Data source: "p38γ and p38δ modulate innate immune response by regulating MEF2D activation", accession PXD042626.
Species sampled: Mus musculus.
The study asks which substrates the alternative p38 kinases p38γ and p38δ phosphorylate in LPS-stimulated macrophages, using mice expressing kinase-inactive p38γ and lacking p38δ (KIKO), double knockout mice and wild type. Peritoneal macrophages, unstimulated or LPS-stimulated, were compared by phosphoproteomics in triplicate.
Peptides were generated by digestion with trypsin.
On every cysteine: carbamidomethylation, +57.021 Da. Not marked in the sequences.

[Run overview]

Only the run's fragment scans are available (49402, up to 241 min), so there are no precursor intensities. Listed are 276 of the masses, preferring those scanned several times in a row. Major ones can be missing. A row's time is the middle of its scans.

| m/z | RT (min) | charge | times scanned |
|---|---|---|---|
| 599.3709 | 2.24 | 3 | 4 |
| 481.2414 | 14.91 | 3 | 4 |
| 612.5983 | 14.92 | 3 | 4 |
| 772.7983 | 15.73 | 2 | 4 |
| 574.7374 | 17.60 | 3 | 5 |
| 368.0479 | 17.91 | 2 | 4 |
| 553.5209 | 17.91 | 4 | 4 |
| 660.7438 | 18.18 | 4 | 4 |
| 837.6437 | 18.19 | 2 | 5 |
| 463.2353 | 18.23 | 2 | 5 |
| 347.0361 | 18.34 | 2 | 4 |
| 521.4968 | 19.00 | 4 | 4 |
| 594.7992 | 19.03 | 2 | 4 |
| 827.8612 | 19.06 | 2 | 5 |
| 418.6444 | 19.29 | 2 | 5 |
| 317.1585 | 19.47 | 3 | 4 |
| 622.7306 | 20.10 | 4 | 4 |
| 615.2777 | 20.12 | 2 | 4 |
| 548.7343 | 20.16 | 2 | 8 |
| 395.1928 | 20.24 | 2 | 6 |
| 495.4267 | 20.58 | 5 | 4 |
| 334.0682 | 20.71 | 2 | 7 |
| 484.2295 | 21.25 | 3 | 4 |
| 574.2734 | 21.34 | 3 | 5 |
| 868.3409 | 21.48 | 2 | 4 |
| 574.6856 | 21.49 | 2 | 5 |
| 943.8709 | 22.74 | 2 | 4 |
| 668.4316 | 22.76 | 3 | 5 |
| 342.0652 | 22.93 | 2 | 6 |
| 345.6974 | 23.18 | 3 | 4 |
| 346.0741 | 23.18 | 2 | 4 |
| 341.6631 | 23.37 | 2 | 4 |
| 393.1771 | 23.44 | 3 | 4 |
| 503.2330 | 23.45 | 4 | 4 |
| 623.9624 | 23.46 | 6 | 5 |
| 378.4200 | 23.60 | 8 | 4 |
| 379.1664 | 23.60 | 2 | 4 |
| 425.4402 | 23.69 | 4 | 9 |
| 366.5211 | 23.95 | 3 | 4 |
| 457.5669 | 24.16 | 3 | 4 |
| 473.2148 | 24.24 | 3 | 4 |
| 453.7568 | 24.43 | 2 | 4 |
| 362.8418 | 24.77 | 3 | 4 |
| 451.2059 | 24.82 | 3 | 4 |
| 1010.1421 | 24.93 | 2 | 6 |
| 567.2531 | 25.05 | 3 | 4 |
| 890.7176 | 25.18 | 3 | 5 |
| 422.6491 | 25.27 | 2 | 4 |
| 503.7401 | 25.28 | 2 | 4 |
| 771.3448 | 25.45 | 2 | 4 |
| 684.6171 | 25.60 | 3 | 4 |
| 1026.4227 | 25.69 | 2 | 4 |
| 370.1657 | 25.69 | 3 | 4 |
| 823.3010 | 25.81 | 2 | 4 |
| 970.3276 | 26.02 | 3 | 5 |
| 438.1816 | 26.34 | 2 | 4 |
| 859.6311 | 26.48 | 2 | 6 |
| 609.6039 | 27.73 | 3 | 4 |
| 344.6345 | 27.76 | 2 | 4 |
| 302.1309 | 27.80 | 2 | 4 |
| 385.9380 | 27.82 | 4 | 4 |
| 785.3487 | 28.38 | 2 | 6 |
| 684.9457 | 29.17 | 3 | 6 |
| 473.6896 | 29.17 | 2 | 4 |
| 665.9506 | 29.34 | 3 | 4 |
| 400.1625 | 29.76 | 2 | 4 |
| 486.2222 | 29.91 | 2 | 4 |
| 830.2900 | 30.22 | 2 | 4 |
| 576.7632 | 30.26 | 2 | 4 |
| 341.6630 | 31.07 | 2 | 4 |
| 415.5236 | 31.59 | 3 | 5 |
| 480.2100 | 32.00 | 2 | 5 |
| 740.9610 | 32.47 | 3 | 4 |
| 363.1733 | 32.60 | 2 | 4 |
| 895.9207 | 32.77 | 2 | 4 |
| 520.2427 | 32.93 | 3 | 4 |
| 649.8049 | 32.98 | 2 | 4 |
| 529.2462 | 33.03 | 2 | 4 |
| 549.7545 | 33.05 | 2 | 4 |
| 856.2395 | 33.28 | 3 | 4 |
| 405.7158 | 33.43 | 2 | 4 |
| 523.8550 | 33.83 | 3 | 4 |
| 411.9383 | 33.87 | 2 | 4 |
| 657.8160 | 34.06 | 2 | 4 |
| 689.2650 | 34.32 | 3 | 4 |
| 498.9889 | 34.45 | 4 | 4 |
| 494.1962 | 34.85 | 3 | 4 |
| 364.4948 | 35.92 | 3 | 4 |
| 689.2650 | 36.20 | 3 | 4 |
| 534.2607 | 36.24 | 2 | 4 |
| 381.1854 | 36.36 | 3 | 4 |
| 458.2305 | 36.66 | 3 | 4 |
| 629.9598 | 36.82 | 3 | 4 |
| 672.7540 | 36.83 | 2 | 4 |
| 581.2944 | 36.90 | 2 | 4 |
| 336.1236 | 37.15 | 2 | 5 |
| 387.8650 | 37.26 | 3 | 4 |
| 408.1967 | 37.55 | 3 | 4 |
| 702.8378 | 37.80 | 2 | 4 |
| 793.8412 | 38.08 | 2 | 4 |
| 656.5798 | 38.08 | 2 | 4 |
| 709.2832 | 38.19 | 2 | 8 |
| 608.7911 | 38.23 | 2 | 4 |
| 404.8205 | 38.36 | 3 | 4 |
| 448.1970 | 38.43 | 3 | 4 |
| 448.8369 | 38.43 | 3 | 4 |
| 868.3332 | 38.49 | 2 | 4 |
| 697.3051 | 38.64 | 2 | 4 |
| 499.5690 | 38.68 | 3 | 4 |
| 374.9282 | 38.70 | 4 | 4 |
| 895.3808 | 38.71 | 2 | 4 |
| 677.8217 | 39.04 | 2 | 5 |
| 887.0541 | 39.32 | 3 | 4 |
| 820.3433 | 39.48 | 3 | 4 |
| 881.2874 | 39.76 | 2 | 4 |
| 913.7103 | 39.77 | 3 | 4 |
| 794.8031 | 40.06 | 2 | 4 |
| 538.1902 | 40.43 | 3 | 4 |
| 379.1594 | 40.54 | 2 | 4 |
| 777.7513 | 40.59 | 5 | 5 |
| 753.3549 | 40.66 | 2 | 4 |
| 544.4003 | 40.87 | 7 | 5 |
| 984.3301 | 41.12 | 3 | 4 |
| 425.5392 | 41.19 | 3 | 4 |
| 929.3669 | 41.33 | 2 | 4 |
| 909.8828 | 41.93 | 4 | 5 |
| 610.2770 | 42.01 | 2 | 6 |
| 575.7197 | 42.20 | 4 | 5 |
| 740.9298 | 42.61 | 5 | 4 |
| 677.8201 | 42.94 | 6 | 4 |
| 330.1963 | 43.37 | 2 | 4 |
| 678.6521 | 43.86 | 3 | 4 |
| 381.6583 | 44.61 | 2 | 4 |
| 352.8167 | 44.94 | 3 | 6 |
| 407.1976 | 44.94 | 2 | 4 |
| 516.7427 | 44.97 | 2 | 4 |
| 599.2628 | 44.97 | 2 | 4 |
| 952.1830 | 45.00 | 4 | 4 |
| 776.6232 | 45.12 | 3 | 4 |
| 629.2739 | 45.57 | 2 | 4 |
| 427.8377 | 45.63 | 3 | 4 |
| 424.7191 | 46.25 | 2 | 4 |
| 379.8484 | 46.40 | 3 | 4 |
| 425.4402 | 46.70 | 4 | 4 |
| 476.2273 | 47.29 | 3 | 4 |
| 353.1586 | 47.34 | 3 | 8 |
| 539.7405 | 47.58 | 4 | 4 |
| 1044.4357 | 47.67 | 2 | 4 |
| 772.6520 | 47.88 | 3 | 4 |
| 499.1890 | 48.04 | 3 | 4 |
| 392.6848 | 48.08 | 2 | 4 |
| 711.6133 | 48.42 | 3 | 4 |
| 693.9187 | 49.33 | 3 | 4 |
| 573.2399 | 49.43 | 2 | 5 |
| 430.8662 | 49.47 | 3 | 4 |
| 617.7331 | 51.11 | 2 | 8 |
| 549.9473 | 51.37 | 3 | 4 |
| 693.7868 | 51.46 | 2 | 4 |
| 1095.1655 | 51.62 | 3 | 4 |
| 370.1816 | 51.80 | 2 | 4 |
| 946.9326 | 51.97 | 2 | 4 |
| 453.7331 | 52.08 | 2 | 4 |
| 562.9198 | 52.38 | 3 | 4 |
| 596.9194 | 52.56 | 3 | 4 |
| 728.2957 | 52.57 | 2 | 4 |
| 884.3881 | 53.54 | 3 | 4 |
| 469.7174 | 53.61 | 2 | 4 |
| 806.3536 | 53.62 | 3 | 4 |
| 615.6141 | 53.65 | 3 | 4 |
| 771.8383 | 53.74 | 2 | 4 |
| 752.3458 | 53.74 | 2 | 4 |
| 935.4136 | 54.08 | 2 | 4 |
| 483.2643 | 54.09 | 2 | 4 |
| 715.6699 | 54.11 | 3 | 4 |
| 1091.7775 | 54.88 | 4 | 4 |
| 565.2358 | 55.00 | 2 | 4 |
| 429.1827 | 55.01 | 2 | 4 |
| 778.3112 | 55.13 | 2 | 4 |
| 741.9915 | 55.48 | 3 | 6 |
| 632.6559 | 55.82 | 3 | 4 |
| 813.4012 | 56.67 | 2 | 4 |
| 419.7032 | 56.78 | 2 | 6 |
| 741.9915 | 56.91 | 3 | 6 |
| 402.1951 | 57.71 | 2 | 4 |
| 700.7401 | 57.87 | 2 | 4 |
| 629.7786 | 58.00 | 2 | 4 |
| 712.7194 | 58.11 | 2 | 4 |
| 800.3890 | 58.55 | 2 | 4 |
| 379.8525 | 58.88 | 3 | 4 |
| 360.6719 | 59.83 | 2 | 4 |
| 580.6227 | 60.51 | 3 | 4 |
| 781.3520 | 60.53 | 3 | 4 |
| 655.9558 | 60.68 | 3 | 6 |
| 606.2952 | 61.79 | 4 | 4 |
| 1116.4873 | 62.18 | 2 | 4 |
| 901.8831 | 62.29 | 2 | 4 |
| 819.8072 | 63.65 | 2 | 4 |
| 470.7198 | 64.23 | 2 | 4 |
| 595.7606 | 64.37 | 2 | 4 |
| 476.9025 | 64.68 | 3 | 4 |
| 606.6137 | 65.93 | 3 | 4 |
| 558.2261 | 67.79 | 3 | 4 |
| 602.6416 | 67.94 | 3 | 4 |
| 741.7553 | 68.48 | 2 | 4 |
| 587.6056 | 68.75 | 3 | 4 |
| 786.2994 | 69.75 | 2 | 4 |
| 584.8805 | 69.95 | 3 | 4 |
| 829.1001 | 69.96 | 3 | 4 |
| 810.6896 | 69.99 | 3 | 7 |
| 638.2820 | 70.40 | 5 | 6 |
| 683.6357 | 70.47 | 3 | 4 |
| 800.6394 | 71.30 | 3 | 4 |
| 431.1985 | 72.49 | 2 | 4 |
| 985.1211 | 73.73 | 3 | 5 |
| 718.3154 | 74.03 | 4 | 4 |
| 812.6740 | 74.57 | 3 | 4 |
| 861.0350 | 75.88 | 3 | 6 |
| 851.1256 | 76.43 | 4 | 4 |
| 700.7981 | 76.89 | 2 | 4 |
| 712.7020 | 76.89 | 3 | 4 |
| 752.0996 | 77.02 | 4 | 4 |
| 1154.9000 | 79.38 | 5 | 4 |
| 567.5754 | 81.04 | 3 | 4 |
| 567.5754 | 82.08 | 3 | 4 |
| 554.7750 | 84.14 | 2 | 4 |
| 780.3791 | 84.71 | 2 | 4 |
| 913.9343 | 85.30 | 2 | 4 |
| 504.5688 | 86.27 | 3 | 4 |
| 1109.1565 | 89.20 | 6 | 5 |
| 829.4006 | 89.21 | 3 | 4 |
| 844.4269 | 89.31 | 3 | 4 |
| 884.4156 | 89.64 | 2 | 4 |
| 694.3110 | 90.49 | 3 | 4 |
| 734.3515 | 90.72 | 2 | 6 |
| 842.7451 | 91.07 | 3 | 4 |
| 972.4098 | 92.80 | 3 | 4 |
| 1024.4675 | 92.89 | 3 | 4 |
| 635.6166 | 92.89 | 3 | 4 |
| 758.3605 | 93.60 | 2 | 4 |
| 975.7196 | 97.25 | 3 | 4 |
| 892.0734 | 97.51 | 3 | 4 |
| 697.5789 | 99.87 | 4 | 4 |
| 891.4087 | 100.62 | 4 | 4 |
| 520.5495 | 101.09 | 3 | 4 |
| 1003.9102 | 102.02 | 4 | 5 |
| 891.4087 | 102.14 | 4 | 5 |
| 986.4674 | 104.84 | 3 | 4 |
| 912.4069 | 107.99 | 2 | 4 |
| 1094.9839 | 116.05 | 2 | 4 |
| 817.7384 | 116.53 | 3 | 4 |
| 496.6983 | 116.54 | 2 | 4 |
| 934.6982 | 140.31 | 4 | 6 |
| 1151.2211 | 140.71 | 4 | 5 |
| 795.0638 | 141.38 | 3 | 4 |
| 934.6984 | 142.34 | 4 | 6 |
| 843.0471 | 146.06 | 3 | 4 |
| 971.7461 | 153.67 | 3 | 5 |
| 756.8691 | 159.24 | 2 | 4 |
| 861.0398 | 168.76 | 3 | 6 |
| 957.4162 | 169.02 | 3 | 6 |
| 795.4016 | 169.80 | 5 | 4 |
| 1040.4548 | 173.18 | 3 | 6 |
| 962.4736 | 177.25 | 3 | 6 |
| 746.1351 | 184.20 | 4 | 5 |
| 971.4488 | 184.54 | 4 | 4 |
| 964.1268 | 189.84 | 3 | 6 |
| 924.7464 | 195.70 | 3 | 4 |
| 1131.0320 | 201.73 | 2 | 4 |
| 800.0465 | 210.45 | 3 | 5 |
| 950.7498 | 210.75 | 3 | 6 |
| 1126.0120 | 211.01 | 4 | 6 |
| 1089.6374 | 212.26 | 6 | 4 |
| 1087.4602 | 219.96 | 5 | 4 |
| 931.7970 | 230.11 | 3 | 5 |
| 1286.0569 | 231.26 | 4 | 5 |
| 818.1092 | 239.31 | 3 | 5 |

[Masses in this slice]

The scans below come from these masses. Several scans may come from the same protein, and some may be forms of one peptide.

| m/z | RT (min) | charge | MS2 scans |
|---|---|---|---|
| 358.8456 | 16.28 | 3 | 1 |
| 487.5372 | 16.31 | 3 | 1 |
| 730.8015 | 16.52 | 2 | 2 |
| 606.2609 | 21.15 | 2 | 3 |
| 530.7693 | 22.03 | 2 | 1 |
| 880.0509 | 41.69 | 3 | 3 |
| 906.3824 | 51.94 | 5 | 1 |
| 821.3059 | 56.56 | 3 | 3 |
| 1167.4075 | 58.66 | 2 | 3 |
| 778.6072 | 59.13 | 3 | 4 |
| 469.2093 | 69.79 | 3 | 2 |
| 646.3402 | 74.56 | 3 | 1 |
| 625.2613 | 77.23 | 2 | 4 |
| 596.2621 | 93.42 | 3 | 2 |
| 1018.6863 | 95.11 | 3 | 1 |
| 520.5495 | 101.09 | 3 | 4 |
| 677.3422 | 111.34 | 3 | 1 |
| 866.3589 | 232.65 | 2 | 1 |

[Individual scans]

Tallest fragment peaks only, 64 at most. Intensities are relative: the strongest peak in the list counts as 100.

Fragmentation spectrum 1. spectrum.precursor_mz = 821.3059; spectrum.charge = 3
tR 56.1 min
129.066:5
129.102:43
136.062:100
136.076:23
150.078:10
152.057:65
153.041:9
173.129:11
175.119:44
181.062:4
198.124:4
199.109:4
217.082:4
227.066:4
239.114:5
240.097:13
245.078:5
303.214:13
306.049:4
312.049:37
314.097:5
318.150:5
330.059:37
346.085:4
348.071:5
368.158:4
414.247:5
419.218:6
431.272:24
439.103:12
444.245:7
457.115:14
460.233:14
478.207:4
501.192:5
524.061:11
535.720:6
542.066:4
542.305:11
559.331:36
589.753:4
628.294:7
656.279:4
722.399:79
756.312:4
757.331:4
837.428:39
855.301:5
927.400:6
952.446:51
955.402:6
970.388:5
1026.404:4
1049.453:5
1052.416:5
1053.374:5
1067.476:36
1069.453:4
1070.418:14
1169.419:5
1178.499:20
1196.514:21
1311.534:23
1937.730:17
Ions assigned: 136.08 imm Y, 175.12 y1, 198.12 b2-H2O, 199.11 b2-NH3, 217.08 internal DE-CO, 227.07 internal DE-H2O, 245.08 internal DE, 303.21 y2, 346.09 internal DDD, 414.25 y3-NH3, 419.22 y6^2+, 431.27 y3, 444.25 b4, 542.31 y4-NH3, 559.33 y4, 589.75 y9-H2O^2+, 628.29 b6-H3PO4, 656.28 y10^2+, 722.40 y5, 757.33 b7-H3PO4, 837.43 y6, 855.30 b7, 952.45 y7, 1049.45 y8-H2O, 1053.37 b9-H3PO4, 1067.48 y8, 1178.50 y9-H2O, 1196.51 y9, 1311.53 y10
Match: KSLDS(ph)DES(ph)EDEDDDYQQKR (98%)
From: 28 kDa heat- and acid-stable phosphoprotein (Pdap1, Q3UHX2)

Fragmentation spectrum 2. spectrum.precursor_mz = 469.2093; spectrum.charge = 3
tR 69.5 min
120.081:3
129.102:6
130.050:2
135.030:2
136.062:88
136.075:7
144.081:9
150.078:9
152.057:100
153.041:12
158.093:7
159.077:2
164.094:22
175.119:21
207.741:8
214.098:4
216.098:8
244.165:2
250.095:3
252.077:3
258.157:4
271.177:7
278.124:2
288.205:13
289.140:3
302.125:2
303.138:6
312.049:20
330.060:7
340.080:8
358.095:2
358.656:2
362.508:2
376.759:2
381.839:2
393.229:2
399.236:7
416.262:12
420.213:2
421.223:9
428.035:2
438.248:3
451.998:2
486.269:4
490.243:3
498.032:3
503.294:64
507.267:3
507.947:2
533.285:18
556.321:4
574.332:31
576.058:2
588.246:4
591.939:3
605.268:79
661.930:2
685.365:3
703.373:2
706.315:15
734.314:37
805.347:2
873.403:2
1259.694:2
Ions assigned: 136.08 imm Y, 158.09 y1-NH3, 159.08 internal AS, 175.12 y1, 216.10 internal SQ, 258.16 b2, 271.18 y2-NH3, 288.21 y2, 303.14 b5-H3PO4^2+, 393.23 a3, 399.24 y3-NH3, 416.26 y3, 421.22 b3, 486.27 y4-NH3, 490.24 b4-H3PO4, 503.29 y4, 556.32 y5-H2O, 574.33 y5, 605.27 b5-H3PO4, 685.37 y6-H2O, 703.37 y6, 734.31 b6-H3PO4, 805.35 b7-H3PO4
Match: RTYS(ph)DEASQLR (99%)
From: Rab11 family-interacting protein 5 (Rab11fip5, Q8R361)

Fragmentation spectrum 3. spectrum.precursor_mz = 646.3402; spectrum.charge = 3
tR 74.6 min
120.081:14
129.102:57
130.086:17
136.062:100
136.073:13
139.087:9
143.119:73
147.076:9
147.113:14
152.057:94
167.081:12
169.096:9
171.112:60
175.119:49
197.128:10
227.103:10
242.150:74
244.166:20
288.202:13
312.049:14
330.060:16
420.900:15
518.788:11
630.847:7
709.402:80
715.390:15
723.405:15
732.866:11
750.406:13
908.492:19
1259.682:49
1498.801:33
Ions assigned: 143.12 a2, 169.10 internal AP, 171.11 b2, 175.12 y1, 242.15 b3, 709.40 y6, 908.49 y8, 1259.68 y12-H3PO4, 1498.80 y15-H3PO4
Match: GLAVAPAS(ph)PGKAQPPKPDR (90%)
From: NHS-like protein 3 (Nhsl3, A2A7S8)

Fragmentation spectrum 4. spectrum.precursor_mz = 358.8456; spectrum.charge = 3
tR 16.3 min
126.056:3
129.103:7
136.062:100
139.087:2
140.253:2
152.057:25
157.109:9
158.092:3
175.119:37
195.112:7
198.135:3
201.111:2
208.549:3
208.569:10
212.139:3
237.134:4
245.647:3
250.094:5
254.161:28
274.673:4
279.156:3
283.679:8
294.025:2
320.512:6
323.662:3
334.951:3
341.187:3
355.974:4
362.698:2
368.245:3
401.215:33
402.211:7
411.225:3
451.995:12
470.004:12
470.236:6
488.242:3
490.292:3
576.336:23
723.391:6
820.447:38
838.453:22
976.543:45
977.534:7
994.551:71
Ions assigned: 157.11 y1-H2O, 158.09 y1-NH3, 175.12 y1, 201.11 y3^2+, 237.13 b2-NH3, 245.65 b4-NH3^2+, 254.16 b2, 401.22 y3, 470.24 y4-H3PO4, 490.29 b4-NH3, 576.34 b5-H3PO4, 723.39 y6-H3PO4, 820.45 y7-H3PO4
Match: RPPRS(ph)PER (99%)
From: NHS-like protein 3 (Nhsl3, A2A7S8)

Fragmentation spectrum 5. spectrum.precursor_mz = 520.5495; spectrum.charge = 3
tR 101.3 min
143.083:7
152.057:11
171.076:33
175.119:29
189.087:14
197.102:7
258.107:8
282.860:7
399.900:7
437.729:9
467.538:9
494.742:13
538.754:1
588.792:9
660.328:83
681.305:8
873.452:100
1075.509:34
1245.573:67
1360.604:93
Ions assigned: 175.12 y1, 189.09 a2, 494.74 y8^2+, 660.33 y5, 873.45 y7, 1075.51 y9, 1245.57 y11-H3PO4, 1360.60 y12-H3PO4
Match: TDS(ph)TSDGRPAWMR (45%); alternatively T(ph)DSTSDGRPAWMR (40%); alternatively TDST(ph)SDGRPAWMR (10%)
Same sequence; the site is what is uncertain.
From: Cytoplasmic dynein 1 heavy chain 1 (Dync1h1, Q9JHU4)

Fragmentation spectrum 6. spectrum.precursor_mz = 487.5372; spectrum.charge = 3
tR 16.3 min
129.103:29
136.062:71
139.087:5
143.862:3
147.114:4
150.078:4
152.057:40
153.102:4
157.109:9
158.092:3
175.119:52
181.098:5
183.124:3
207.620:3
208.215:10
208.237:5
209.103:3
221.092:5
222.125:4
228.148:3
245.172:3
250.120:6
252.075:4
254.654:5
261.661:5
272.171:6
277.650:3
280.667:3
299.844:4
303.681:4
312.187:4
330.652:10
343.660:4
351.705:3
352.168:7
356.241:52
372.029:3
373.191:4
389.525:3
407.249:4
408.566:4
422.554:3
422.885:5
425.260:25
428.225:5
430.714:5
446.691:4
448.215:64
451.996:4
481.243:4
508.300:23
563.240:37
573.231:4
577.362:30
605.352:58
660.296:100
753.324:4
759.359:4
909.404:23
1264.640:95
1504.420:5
Ions assigned: 157.11 y1-H2O, 158.09 y1-NH3, 175.12 y1, 228.15 b2, 261.66 b5-H3PO4^2+, 330.65 y6^2+, 352.17 b6-H3PO4^2+, 356.24 b3, 425.26 b4-H3PO4, 448.22 y4, 563.24 y5, 660.30 y6
Match: RAKS(ph)PT(ph)PDGSER (99%)
From: YTH domain-containing protein 1 (Ythdc1, E9Q5K9)

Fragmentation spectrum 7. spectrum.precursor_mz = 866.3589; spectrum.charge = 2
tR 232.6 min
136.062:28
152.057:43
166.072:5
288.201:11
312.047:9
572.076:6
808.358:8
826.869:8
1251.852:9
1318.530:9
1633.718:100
Ions assigned: 288.20 y2, 808.36 y6, 1318.53 y10
Match: (ac)-ARGSVS(ph)DEEMMELR (40%); alternatively (ac)-ARGS(ph)VSDEEMMELR (20%)
Same sequence; the site is what is uncertain.
From: Plastin-2 (Lcp1, Q61233), if the peptide is right

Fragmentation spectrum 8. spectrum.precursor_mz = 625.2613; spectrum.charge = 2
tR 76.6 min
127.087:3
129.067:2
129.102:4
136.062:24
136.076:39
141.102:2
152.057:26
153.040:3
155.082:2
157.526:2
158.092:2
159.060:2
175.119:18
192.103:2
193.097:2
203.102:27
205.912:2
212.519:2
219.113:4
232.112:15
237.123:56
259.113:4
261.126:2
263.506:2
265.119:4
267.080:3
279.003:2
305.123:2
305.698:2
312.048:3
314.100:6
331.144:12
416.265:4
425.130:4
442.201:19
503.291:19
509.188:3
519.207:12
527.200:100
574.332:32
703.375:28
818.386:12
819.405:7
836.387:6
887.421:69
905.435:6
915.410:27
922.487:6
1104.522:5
Against scan 2, this peptide measures about 156.10 Da lighter. The peaks in common include that scan's y1, y3, y4, y5 and y6. Shifted by that mass: that scan's b3 to 265.12 (b2 here).
Ions assigned: 136.08 imm Y, 158.09 y1-NH3, 175.12 y1, 237.12 a2, 265.12 b2, 416.27 y3, 503.29 y4, 574.33 y5, 703.38 y6, 887.42 y8-H3PO4
Match: TYS(ph)DEASQLR (98%)
From: Rab11 family-interacting protein 5 (Rab11fip5, Q8R361)

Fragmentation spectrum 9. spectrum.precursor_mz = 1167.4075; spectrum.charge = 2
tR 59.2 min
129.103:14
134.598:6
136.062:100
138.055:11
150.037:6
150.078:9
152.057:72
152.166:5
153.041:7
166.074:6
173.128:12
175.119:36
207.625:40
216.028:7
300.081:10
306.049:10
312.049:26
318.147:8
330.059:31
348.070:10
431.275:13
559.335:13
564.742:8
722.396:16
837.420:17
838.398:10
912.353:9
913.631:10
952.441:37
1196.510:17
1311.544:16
Ions assigned: 175.12 y1, 431.28 y3, 559.34 y4, 722.40 y5, 837.42 y6, 952.44 y7, 1196.51 y9, 1311.54 y10
Match: S(ph)LDS(ph)DESEDEDDDYQQKR (45%); alternatively S(ph)LDSDES(ph)EDEDDDYQQKR (20%); alternatively SLDS(ph)DES(ph)EDEDDDYQQKR (20%)
Same sequence; the site is what is uncertain.
From: 28 kDa heat- and acid-stable phosphoprotein (Pdap1, Q3UHX2)

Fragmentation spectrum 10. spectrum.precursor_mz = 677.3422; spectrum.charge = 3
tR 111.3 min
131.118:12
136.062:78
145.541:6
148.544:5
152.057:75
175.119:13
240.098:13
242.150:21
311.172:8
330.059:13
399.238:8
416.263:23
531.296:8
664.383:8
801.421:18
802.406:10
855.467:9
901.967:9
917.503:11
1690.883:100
Ions assigned: 175.12 y1, 242.15 b2, 399.24 y3-NH3, 416.26 y3, 531.30 y4, 801.42 y7, 1690.88 y15-H3PO4
Match: LQLERPVS(ph)PEAQADLQR (90%)
From: NHS-like protein 3 (Nhsl3, A2A7S8)

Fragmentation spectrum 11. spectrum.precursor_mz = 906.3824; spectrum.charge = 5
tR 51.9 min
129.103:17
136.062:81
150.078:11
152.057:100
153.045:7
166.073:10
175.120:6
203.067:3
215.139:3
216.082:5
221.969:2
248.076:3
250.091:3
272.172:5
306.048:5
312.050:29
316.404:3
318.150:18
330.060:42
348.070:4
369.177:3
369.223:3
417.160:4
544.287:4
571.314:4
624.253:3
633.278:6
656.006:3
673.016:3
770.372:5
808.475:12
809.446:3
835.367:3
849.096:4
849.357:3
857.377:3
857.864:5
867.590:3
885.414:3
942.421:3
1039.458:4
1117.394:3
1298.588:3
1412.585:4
Ions assigned: nothing assigned
Match: unknown

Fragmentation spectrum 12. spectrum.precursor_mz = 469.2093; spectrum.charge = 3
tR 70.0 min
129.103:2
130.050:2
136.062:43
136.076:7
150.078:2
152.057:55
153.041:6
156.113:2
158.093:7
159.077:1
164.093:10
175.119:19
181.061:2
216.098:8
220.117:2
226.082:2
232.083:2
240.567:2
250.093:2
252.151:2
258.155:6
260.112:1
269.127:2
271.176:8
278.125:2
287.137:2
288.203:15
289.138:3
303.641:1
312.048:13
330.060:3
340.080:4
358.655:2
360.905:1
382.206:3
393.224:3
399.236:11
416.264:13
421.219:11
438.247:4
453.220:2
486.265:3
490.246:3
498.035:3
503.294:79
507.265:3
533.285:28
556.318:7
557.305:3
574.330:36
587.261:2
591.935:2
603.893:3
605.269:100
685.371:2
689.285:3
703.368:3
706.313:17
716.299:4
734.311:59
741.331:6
Same precursor as scan 2. Recurring here: that scan's b2, b3, y1, y2, y3, y4, y5 and y6.
Ions assigned: 136.08 imm Y, 158.09 y1-NH3, 159.08 internal AS, 175.12 y1, 216.10 internal SQ, 252.15 y4^2+, 258.16 b2, 269.13 internal ASQ-H2O, 271.18 y2-NH3, 287.14 internal ASQ, 288.20 y2, 393.22 a3, 399.24 y3-NH3, 416.26 y3, 421.22 b3, 486.27 y4-NH3, 490.25 b4-H3PO4, 503.29 y4, 556.32 y5-H2O, 557.31 y5-NH3, 574.33 y5, 605.27 b5-H3PO4, 703.37 y6, 734.31 b6-H3PO4
Match: RTYS(ph)DEASQLR (99%)
From: Rab11 family-interacting protein 5 (Rab11fip5, Q8R361)

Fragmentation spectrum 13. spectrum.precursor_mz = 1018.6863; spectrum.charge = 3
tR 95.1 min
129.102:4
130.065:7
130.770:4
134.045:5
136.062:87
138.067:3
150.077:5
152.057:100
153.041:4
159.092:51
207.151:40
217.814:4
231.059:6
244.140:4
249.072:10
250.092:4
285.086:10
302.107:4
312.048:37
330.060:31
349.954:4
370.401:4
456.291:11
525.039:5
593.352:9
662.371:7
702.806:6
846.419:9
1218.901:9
Ions assigned: 134.05 y1, 159.09 imm W, 231.06 y2-H2O, 244.14 b2, 249.07 y2, 456.29 b4, 593.35 b5, 662.37 b6-H3PO4
Match: SRVIHS(ph)S(ph)DEGEDQTGEDEEDDEWDD (35%); alternatively SRVIHS(ph)SDEGEDQT(ph)GEDEEDDEWDD (35%); alternatively SRVIHSS(ph)DEGEDQT(ph)GEDEEDDEWDD (15%)
Same sequence; the site is what is uncertain.
From: Actin nucleation-promoting factor WAS (Was, P70315)

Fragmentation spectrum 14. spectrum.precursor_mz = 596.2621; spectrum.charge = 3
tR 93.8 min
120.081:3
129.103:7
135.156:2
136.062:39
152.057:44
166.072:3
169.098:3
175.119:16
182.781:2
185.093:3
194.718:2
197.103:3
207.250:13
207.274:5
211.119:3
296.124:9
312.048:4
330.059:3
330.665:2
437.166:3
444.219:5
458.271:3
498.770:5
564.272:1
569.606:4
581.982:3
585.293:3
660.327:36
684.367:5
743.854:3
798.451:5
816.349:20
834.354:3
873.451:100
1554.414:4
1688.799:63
Ions assigned: 169.10 internal PA, 175.12 y1, 211.12 b2-NH3, 330.67 y5^2+, 444.22 b4, 660.33 y5, 816.35 b8-H3PO4, 873.45 y7
Match: ARTDS(ph)TSDGRPAWMR (45%); alternatively ARTDSTS(ph)DGRPAWMR (20%); alternatively ARTDST(ph)SDGRPAWMR (15%)
Same sequence; the site is what is uncertain.
From: Cytoplasmic dynein 1 heavy chain 1 (Dync1h1, Q9JHU4), if the peptide is right

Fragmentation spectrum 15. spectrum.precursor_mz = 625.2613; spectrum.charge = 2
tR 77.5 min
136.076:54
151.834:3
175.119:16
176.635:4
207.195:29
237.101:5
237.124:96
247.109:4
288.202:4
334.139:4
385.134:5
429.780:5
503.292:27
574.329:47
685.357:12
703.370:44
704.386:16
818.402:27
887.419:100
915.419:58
The same precursor as scan 8. The peaks in common include scan 8's y1, y4, y5 and y6.
Ions assigned: 136.08 imm Y, 175.12 y1, 237.12 a2, 247.11 b2-H2O, 288.20 y2, 334.14 b3-H3PO4, 503.29 y4, 574.33 y5, 685.36 y6-H2O, 703.37 y6, 818.40 y7, 887.42 y8-H3PO4
Match: TYS(ph)DEASQLR (95%)
From: Rab11 family-interacting protein 5 (Rab11fip5, Q8R361)

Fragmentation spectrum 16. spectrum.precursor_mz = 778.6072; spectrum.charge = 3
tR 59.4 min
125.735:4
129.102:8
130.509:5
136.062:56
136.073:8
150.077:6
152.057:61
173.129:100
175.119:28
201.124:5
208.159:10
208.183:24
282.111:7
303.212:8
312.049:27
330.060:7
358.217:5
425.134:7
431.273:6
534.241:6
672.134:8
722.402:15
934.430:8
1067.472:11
Compared with scan 1, the neutral mass is about 128.10 Da lighter. Recurring here: that scan's y1, y2, y3, y5 and y8.
Ions assigned: 136.07 imm Y, 173.13 a2, 175.12 y1, 201.12 b2, 303.21 y2, 431.27 y3, 534.24 y8^2+, 722.40 y5, 934.43 y7-H2O, 1067.47 y8
Match: SLDS(ph)DES(ph)EDEDDDYQQKR (75%); alternatively S(ph)LDSDES(ph)EDEDDDYQQKR (10%); alternatively S(ph)LDS(ph)DESEDEDDDYQQKR (5%)
Same sequence; the site is what is uncertain.
From: 28 kDa heat- and acid-stable phosphoprotein (Pdap1, Q3UHX2)

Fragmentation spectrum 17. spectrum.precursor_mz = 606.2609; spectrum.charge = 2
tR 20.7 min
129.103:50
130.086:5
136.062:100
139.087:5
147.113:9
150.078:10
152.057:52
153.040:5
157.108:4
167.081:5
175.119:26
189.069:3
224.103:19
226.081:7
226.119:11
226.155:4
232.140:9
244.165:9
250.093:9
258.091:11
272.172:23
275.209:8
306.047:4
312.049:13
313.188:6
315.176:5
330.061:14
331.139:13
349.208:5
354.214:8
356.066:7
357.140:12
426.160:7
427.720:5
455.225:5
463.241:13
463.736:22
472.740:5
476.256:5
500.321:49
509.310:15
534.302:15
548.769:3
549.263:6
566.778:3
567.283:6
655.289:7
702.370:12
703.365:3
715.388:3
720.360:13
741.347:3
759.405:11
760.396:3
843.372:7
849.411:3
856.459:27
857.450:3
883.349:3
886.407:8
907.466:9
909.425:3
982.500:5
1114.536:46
Ions assigned: 129.10 y1-H2O, 130.09 y1-NH3, 147.11 y1, 189.07 b2, 258.09 b3-H3PO4, 275.21 y2, 354.21 internal PQK, 356.07 b3, 357.14 internal PGSD, 463.24 y9-H3PO4^2+, 500.32 y4, 702.37 y6, 759.41 y7, 856.46 y8, 982.50 y10-H3PO4
Match: MGS(ph)PGSDPQKK (99%)
From: NHS-like protein 3 (Nhsl3, A2A7S8)

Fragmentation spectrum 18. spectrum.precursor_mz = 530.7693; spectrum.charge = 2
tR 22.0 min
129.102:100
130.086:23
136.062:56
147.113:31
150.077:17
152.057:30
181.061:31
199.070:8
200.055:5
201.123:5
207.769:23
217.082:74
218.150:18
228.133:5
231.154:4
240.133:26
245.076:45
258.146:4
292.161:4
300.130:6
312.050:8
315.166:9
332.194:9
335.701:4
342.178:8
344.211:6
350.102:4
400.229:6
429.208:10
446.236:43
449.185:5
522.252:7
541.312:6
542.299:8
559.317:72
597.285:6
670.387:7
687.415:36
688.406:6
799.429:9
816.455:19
Ions assigned: 129.10 y1-H2O, 130.09 y1-NH3, 147.11 y1, 201.12 y2-NH3, 217.08 a2, 218.15 y2, 228.13 internal LN, 240.13 internal EK-H2O, 245.08 b2, 258.15 internal EK, 300.13 internal NNA, 315.17 y3-NH3, 332.19 y3, 335.70 y6-NH3^2+, 342.18 internal LNN, 344.21 y6^2+, 429.21 y4-NH3, 446.24 y4, 522.25 precursor-NH3^2+, 542.30 y5-NH3, 559.32 y5, 597.29 b5-H2O, 670.39 y6-NH3, 687.42 y6, 799.43 y7-NH3, 816.46 y7
Match: DEEKLNNAK (99%)
From: Plastin-2 (Lcp1, Q61233)

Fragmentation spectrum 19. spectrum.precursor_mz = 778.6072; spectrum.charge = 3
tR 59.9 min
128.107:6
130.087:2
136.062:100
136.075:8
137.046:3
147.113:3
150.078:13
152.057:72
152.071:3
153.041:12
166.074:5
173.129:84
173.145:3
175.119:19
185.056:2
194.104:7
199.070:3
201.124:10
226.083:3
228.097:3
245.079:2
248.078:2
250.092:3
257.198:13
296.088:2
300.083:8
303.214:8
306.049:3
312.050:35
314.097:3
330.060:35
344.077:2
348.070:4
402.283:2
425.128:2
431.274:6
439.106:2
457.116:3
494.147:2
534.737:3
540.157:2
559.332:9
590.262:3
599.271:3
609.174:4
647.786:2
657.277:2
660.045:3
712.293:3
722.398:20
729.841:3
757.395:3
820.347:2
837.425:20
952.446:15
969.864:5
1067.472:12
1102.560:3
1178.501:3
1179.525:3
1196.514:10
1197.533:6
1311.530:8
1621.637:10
Compared with scan 1, this peptide measures about 128.10 Da lighter. The peaks in common include that scan's y3, y4, y5, y6, y7, y8, y9 and y10.
Ions assigned: 136.08 imm Y, 173.13 a2, 175.12 y1, 201.12 b2, 303.21 y2, 431.27 y3, 559.33 y4, 712.29 y11-NH3^2+, 722.40 y5, 837.43 y6, 952.45 y7, 1067.47 y8, 1178.50 y9-H2O, 1196.51 y9, 1311.53 y10
Match: SLDS(ph)DES(ph)EDEDDDYQQKR (70%); alternatively S(ph)LDS(ph)DESEDEDDDYQQKR (15%); alternatively S(ph)LDSDES(ph)EDEDDDYQQKR (10%)
Same sequence; the site is what is uncertain.
From: 28 kDa heat- and acid-stable phosphoprotein (Pdap1, Q3UHX2)

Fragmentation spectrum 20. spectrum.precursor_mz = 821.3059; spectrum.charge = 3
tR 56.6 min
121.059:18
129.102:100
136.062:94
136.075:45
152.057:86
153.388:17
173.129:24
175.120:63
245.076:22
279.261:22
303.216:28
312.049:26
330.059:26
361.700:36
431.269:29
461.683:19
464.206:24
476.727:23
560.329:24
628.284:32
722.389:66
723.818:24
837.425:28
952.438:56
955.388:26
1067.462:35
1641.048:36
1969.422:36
Ions assigned: 136.08 imm Y, 175.12 y1, 245.08 internal DE, 303.22 y2, 361.70 y5^2+, 431.27 y3, 476.73 y7^2+, 628.28 b6-H3PO4, 722.39 y5, 837.43 y6, 952.44 y7, 1067.46 y8
Match: KSLDS(ph)DES(ph)EDEDDDYQQKR (40%); alternatively KS(ph)LDSDES(ph)EDEDDDYQQKR (40%); alternatively KS(ph)LDS(ph)DESEDEDDDYQQKR (10%)
Same sequence; the site is what is uncertain.
From: 28 kDa heat- and acid-stable phosphoprotein (Pdap1, Q3UHX2)

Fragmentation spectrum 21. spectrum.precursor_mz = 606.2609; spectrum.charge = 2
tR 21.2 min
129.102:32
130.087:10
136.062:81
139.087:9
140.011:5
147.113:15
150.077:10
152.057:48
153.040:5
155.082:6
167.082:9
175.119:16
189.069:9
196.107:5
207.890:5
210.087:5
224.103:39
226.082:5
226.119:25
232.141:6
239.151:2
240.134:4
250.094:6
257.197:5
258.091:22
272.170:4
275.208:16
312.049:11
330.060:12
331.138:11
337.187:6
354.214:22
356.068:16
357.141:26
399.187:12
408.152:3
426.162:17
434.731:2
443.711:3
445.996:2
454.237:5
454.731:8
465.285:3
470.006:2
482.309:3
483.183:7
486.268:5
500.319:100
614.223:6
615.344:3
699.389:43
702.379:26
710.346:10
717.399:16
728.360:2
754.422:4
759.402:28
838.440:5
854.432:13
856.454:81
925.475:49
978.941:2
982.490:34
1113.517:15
Same precursor as scan 17 and at about the same time. Recurring here: scan 17's b2, b3, y1, y2, y4, y6, y7 and y8.
Ions assigned: 129.10 y1-H2O, 130.09 y1-NH3, 147.11 y1, 155.08 internal PG, 189.07 b2, 226.12 internal PQ, 257.20 y2-H2O, 258.09 b3-H3PO4, 275.21 y2, 354.21 internal PQK, 356.07 b3, 357.14 internal PGSD, 482.31 y4-H2O, 500.32 y4, 614.22 b7-H3PO4, 615.34 y5, 702.38 y6, 759.40 y7, 838.44 y8-H2O, 856.45 y8, 925.48 y9-H3PO4, 982.49 y10-H3PO4
Match: MGS(ph)PGSDPQKK (99%)
From: NHS-like protein 3 (Nhsl3, A2A7S8)

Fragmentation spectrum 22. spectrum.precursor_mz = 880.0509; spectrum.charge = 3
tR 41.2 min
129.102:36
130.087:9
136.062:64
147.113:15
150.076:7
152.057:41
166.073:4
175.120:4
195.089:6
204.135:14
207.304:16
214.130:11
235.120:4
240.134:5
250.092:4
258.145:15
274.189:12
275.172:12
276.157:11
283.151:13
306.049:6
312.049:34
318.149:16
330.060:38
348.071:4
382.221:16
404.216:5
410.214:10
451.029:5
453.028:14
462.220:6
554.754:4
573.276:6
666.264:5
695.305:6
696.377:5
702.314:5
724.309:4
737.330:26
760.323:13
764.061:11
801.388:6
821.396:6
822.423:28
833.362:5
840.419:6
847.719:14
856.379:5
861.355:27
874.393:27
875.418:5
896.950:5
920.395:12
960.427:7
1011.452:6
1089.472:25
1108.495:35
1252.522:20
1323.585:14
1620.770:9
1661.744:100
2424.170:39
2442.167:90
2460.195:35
Ions assigned: 129.10 y1-H2O, 130.09 y1-NH3, 147.11 y1, 214.13 b2, 258.15 y2-H2O, 276.16 y2, 283.15 b3-H3PO4, 382.22 b4-H3PO4, 462.22 y4, 554.75 y10^2+, 666.26 b6, 696.38 b7-H3PO4, 737.33 y7, 833.36 b8-H2O, 856.38 y8-H2O, 874.39 y8, 920.40 b9-H3PO4, 1011.45 y9, 1108.50 y10, 1323.59 y13, 1620.77 y16
Match: RGS(ph)VGEKGS(ph)PSLGASPHHSSTGEEK (98%)
From: Rab11 family-interacting protein 5 (Rab11fip5, Q8R361)

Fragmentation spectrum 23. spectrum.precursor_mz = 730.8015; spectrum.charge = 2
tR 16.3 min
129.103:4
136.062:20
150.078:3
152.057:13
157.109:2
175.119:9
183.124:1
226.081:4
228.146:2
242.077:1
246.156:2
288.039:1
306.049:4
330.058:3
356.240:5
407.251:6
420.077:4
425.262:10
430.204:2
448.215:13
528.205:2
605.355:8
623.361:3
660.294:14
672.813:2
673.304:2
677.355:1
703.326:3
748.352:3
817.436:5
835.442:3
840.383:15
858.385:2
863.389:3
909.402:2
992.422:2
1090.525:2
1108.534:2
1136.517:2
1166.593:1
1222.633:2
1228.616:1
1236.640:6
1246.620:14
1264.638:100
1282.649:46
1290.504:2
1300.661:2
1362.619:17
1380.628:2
Same neutral mass as scan 6, at another charge and at about the same time. The peaks in common include scan 6's b2, b3, y1, y4 and y6.
Ions assigned: 157.11 y1-H2O, 175.12 y1, 228.15 b2, 356.24 b3, 425.26 b4-H3PO4, 430.20 y4-H2O, 448.22 y4, 660.29 y6, 703.33 b6-H3PO4, 840.38 y8-H3PO4
Match: RAKS(ph)PT(ph)PDGSER (95%)
From: YTH domain-containing protein 1 (Ythdc1, E9Q5K9)

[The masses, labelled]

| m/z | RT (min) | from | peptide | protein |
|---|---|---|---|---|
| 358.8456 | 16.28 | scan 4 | RPPRS(ph)PER | Nhsl3 |
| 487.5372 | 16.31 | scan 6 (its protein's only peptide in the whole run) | RAKS(ph)PT(ph)PDGSER | Ythdc1 (rests on one peptide) |
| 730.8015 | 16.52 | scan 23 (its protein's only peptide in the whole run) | RAKS(ph)PT(ph)PDGSER | Ythdc1 (rests on one peptide) |
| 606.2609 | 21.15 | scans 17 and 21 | MGS(ph)PGSDPQKK | Nhsl3 |
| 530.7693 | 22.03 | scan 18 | DEEKLNNAK | Lcp1 |
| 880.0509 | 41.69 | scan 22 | RGS(ph)VGEKGS(ph)PSLGASPHHSSTGEEK | Rab11fip5 |
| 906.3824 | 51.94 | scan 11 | unassigned | - |
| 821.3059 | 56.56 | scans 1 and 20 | KSLDS(ph)DES(ph)EDEDDDYQQKR | Pdap1 |
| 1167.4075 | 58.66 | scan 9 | S(ph)LDS(ph)DESEDEDDDYQQKR (site uncertain) | Pdap1 |
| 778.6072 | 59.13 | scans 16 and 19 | SLDS(ph)DES(ph)EDEDDDYQQKR (site uncertain) | Pdap1 |
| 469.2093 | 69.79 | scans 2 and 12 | RTYS(ph)DEASQLR | Rab11fip5 |
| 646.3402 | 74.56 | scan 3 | GLAVAPAS(ph)PGKAQPPKPDR | Nhsl3 |
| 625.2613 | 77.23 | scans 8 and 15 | TYS(ph)DEASQLR | Rab11fip5 |
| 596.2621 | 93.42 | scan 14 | ARTDS(ph)TSDGRPAWMR (only a guess) | Dync1h1, if the peptide is right |
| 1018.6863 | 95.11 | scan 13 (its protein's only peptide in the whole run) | SRVIHS(ph)S(ph)DEGEDQTGEDEEDDEWDD (site uncertain) | Was (rests on one peptide) |
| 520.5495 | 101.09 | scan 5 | TDS(ph)TSDGRPAWMR (site uncertain) | Dync1h1 |
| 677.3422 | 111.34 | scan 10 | LQLERPVS(ph)PEAQADLQR | Nhsl3 |
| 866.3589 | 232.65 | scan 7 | (ac)-ARGSVS(ph)DEEMMELR (only a guess) | Lcp1, if the peptide is right |

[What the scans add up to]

- Scans 1, 9, 16, 19 and 20: 2 peptides of 28 kDa heat- and acid-stable phosphoprotein (Pdap1, Q3UHX2). These scans cover residues 56-74 of its 181 residues.
- Scans 2, 8, 12, 15 and 22: 3 peptides of Rab11 family-interacting protein 5 (Rab11fip5, Q8R361). These scans cover residues 304-314 and 472-496 of its 645 residues.
- Scans 3, 4, 10, 17 and 21: 4 peptides of NHS-like protein 3 (Nhsl3, A2A7S8). These scans cover residues 508-515, 536-554, 902-918 and 1001-1011 of its 1013 residues.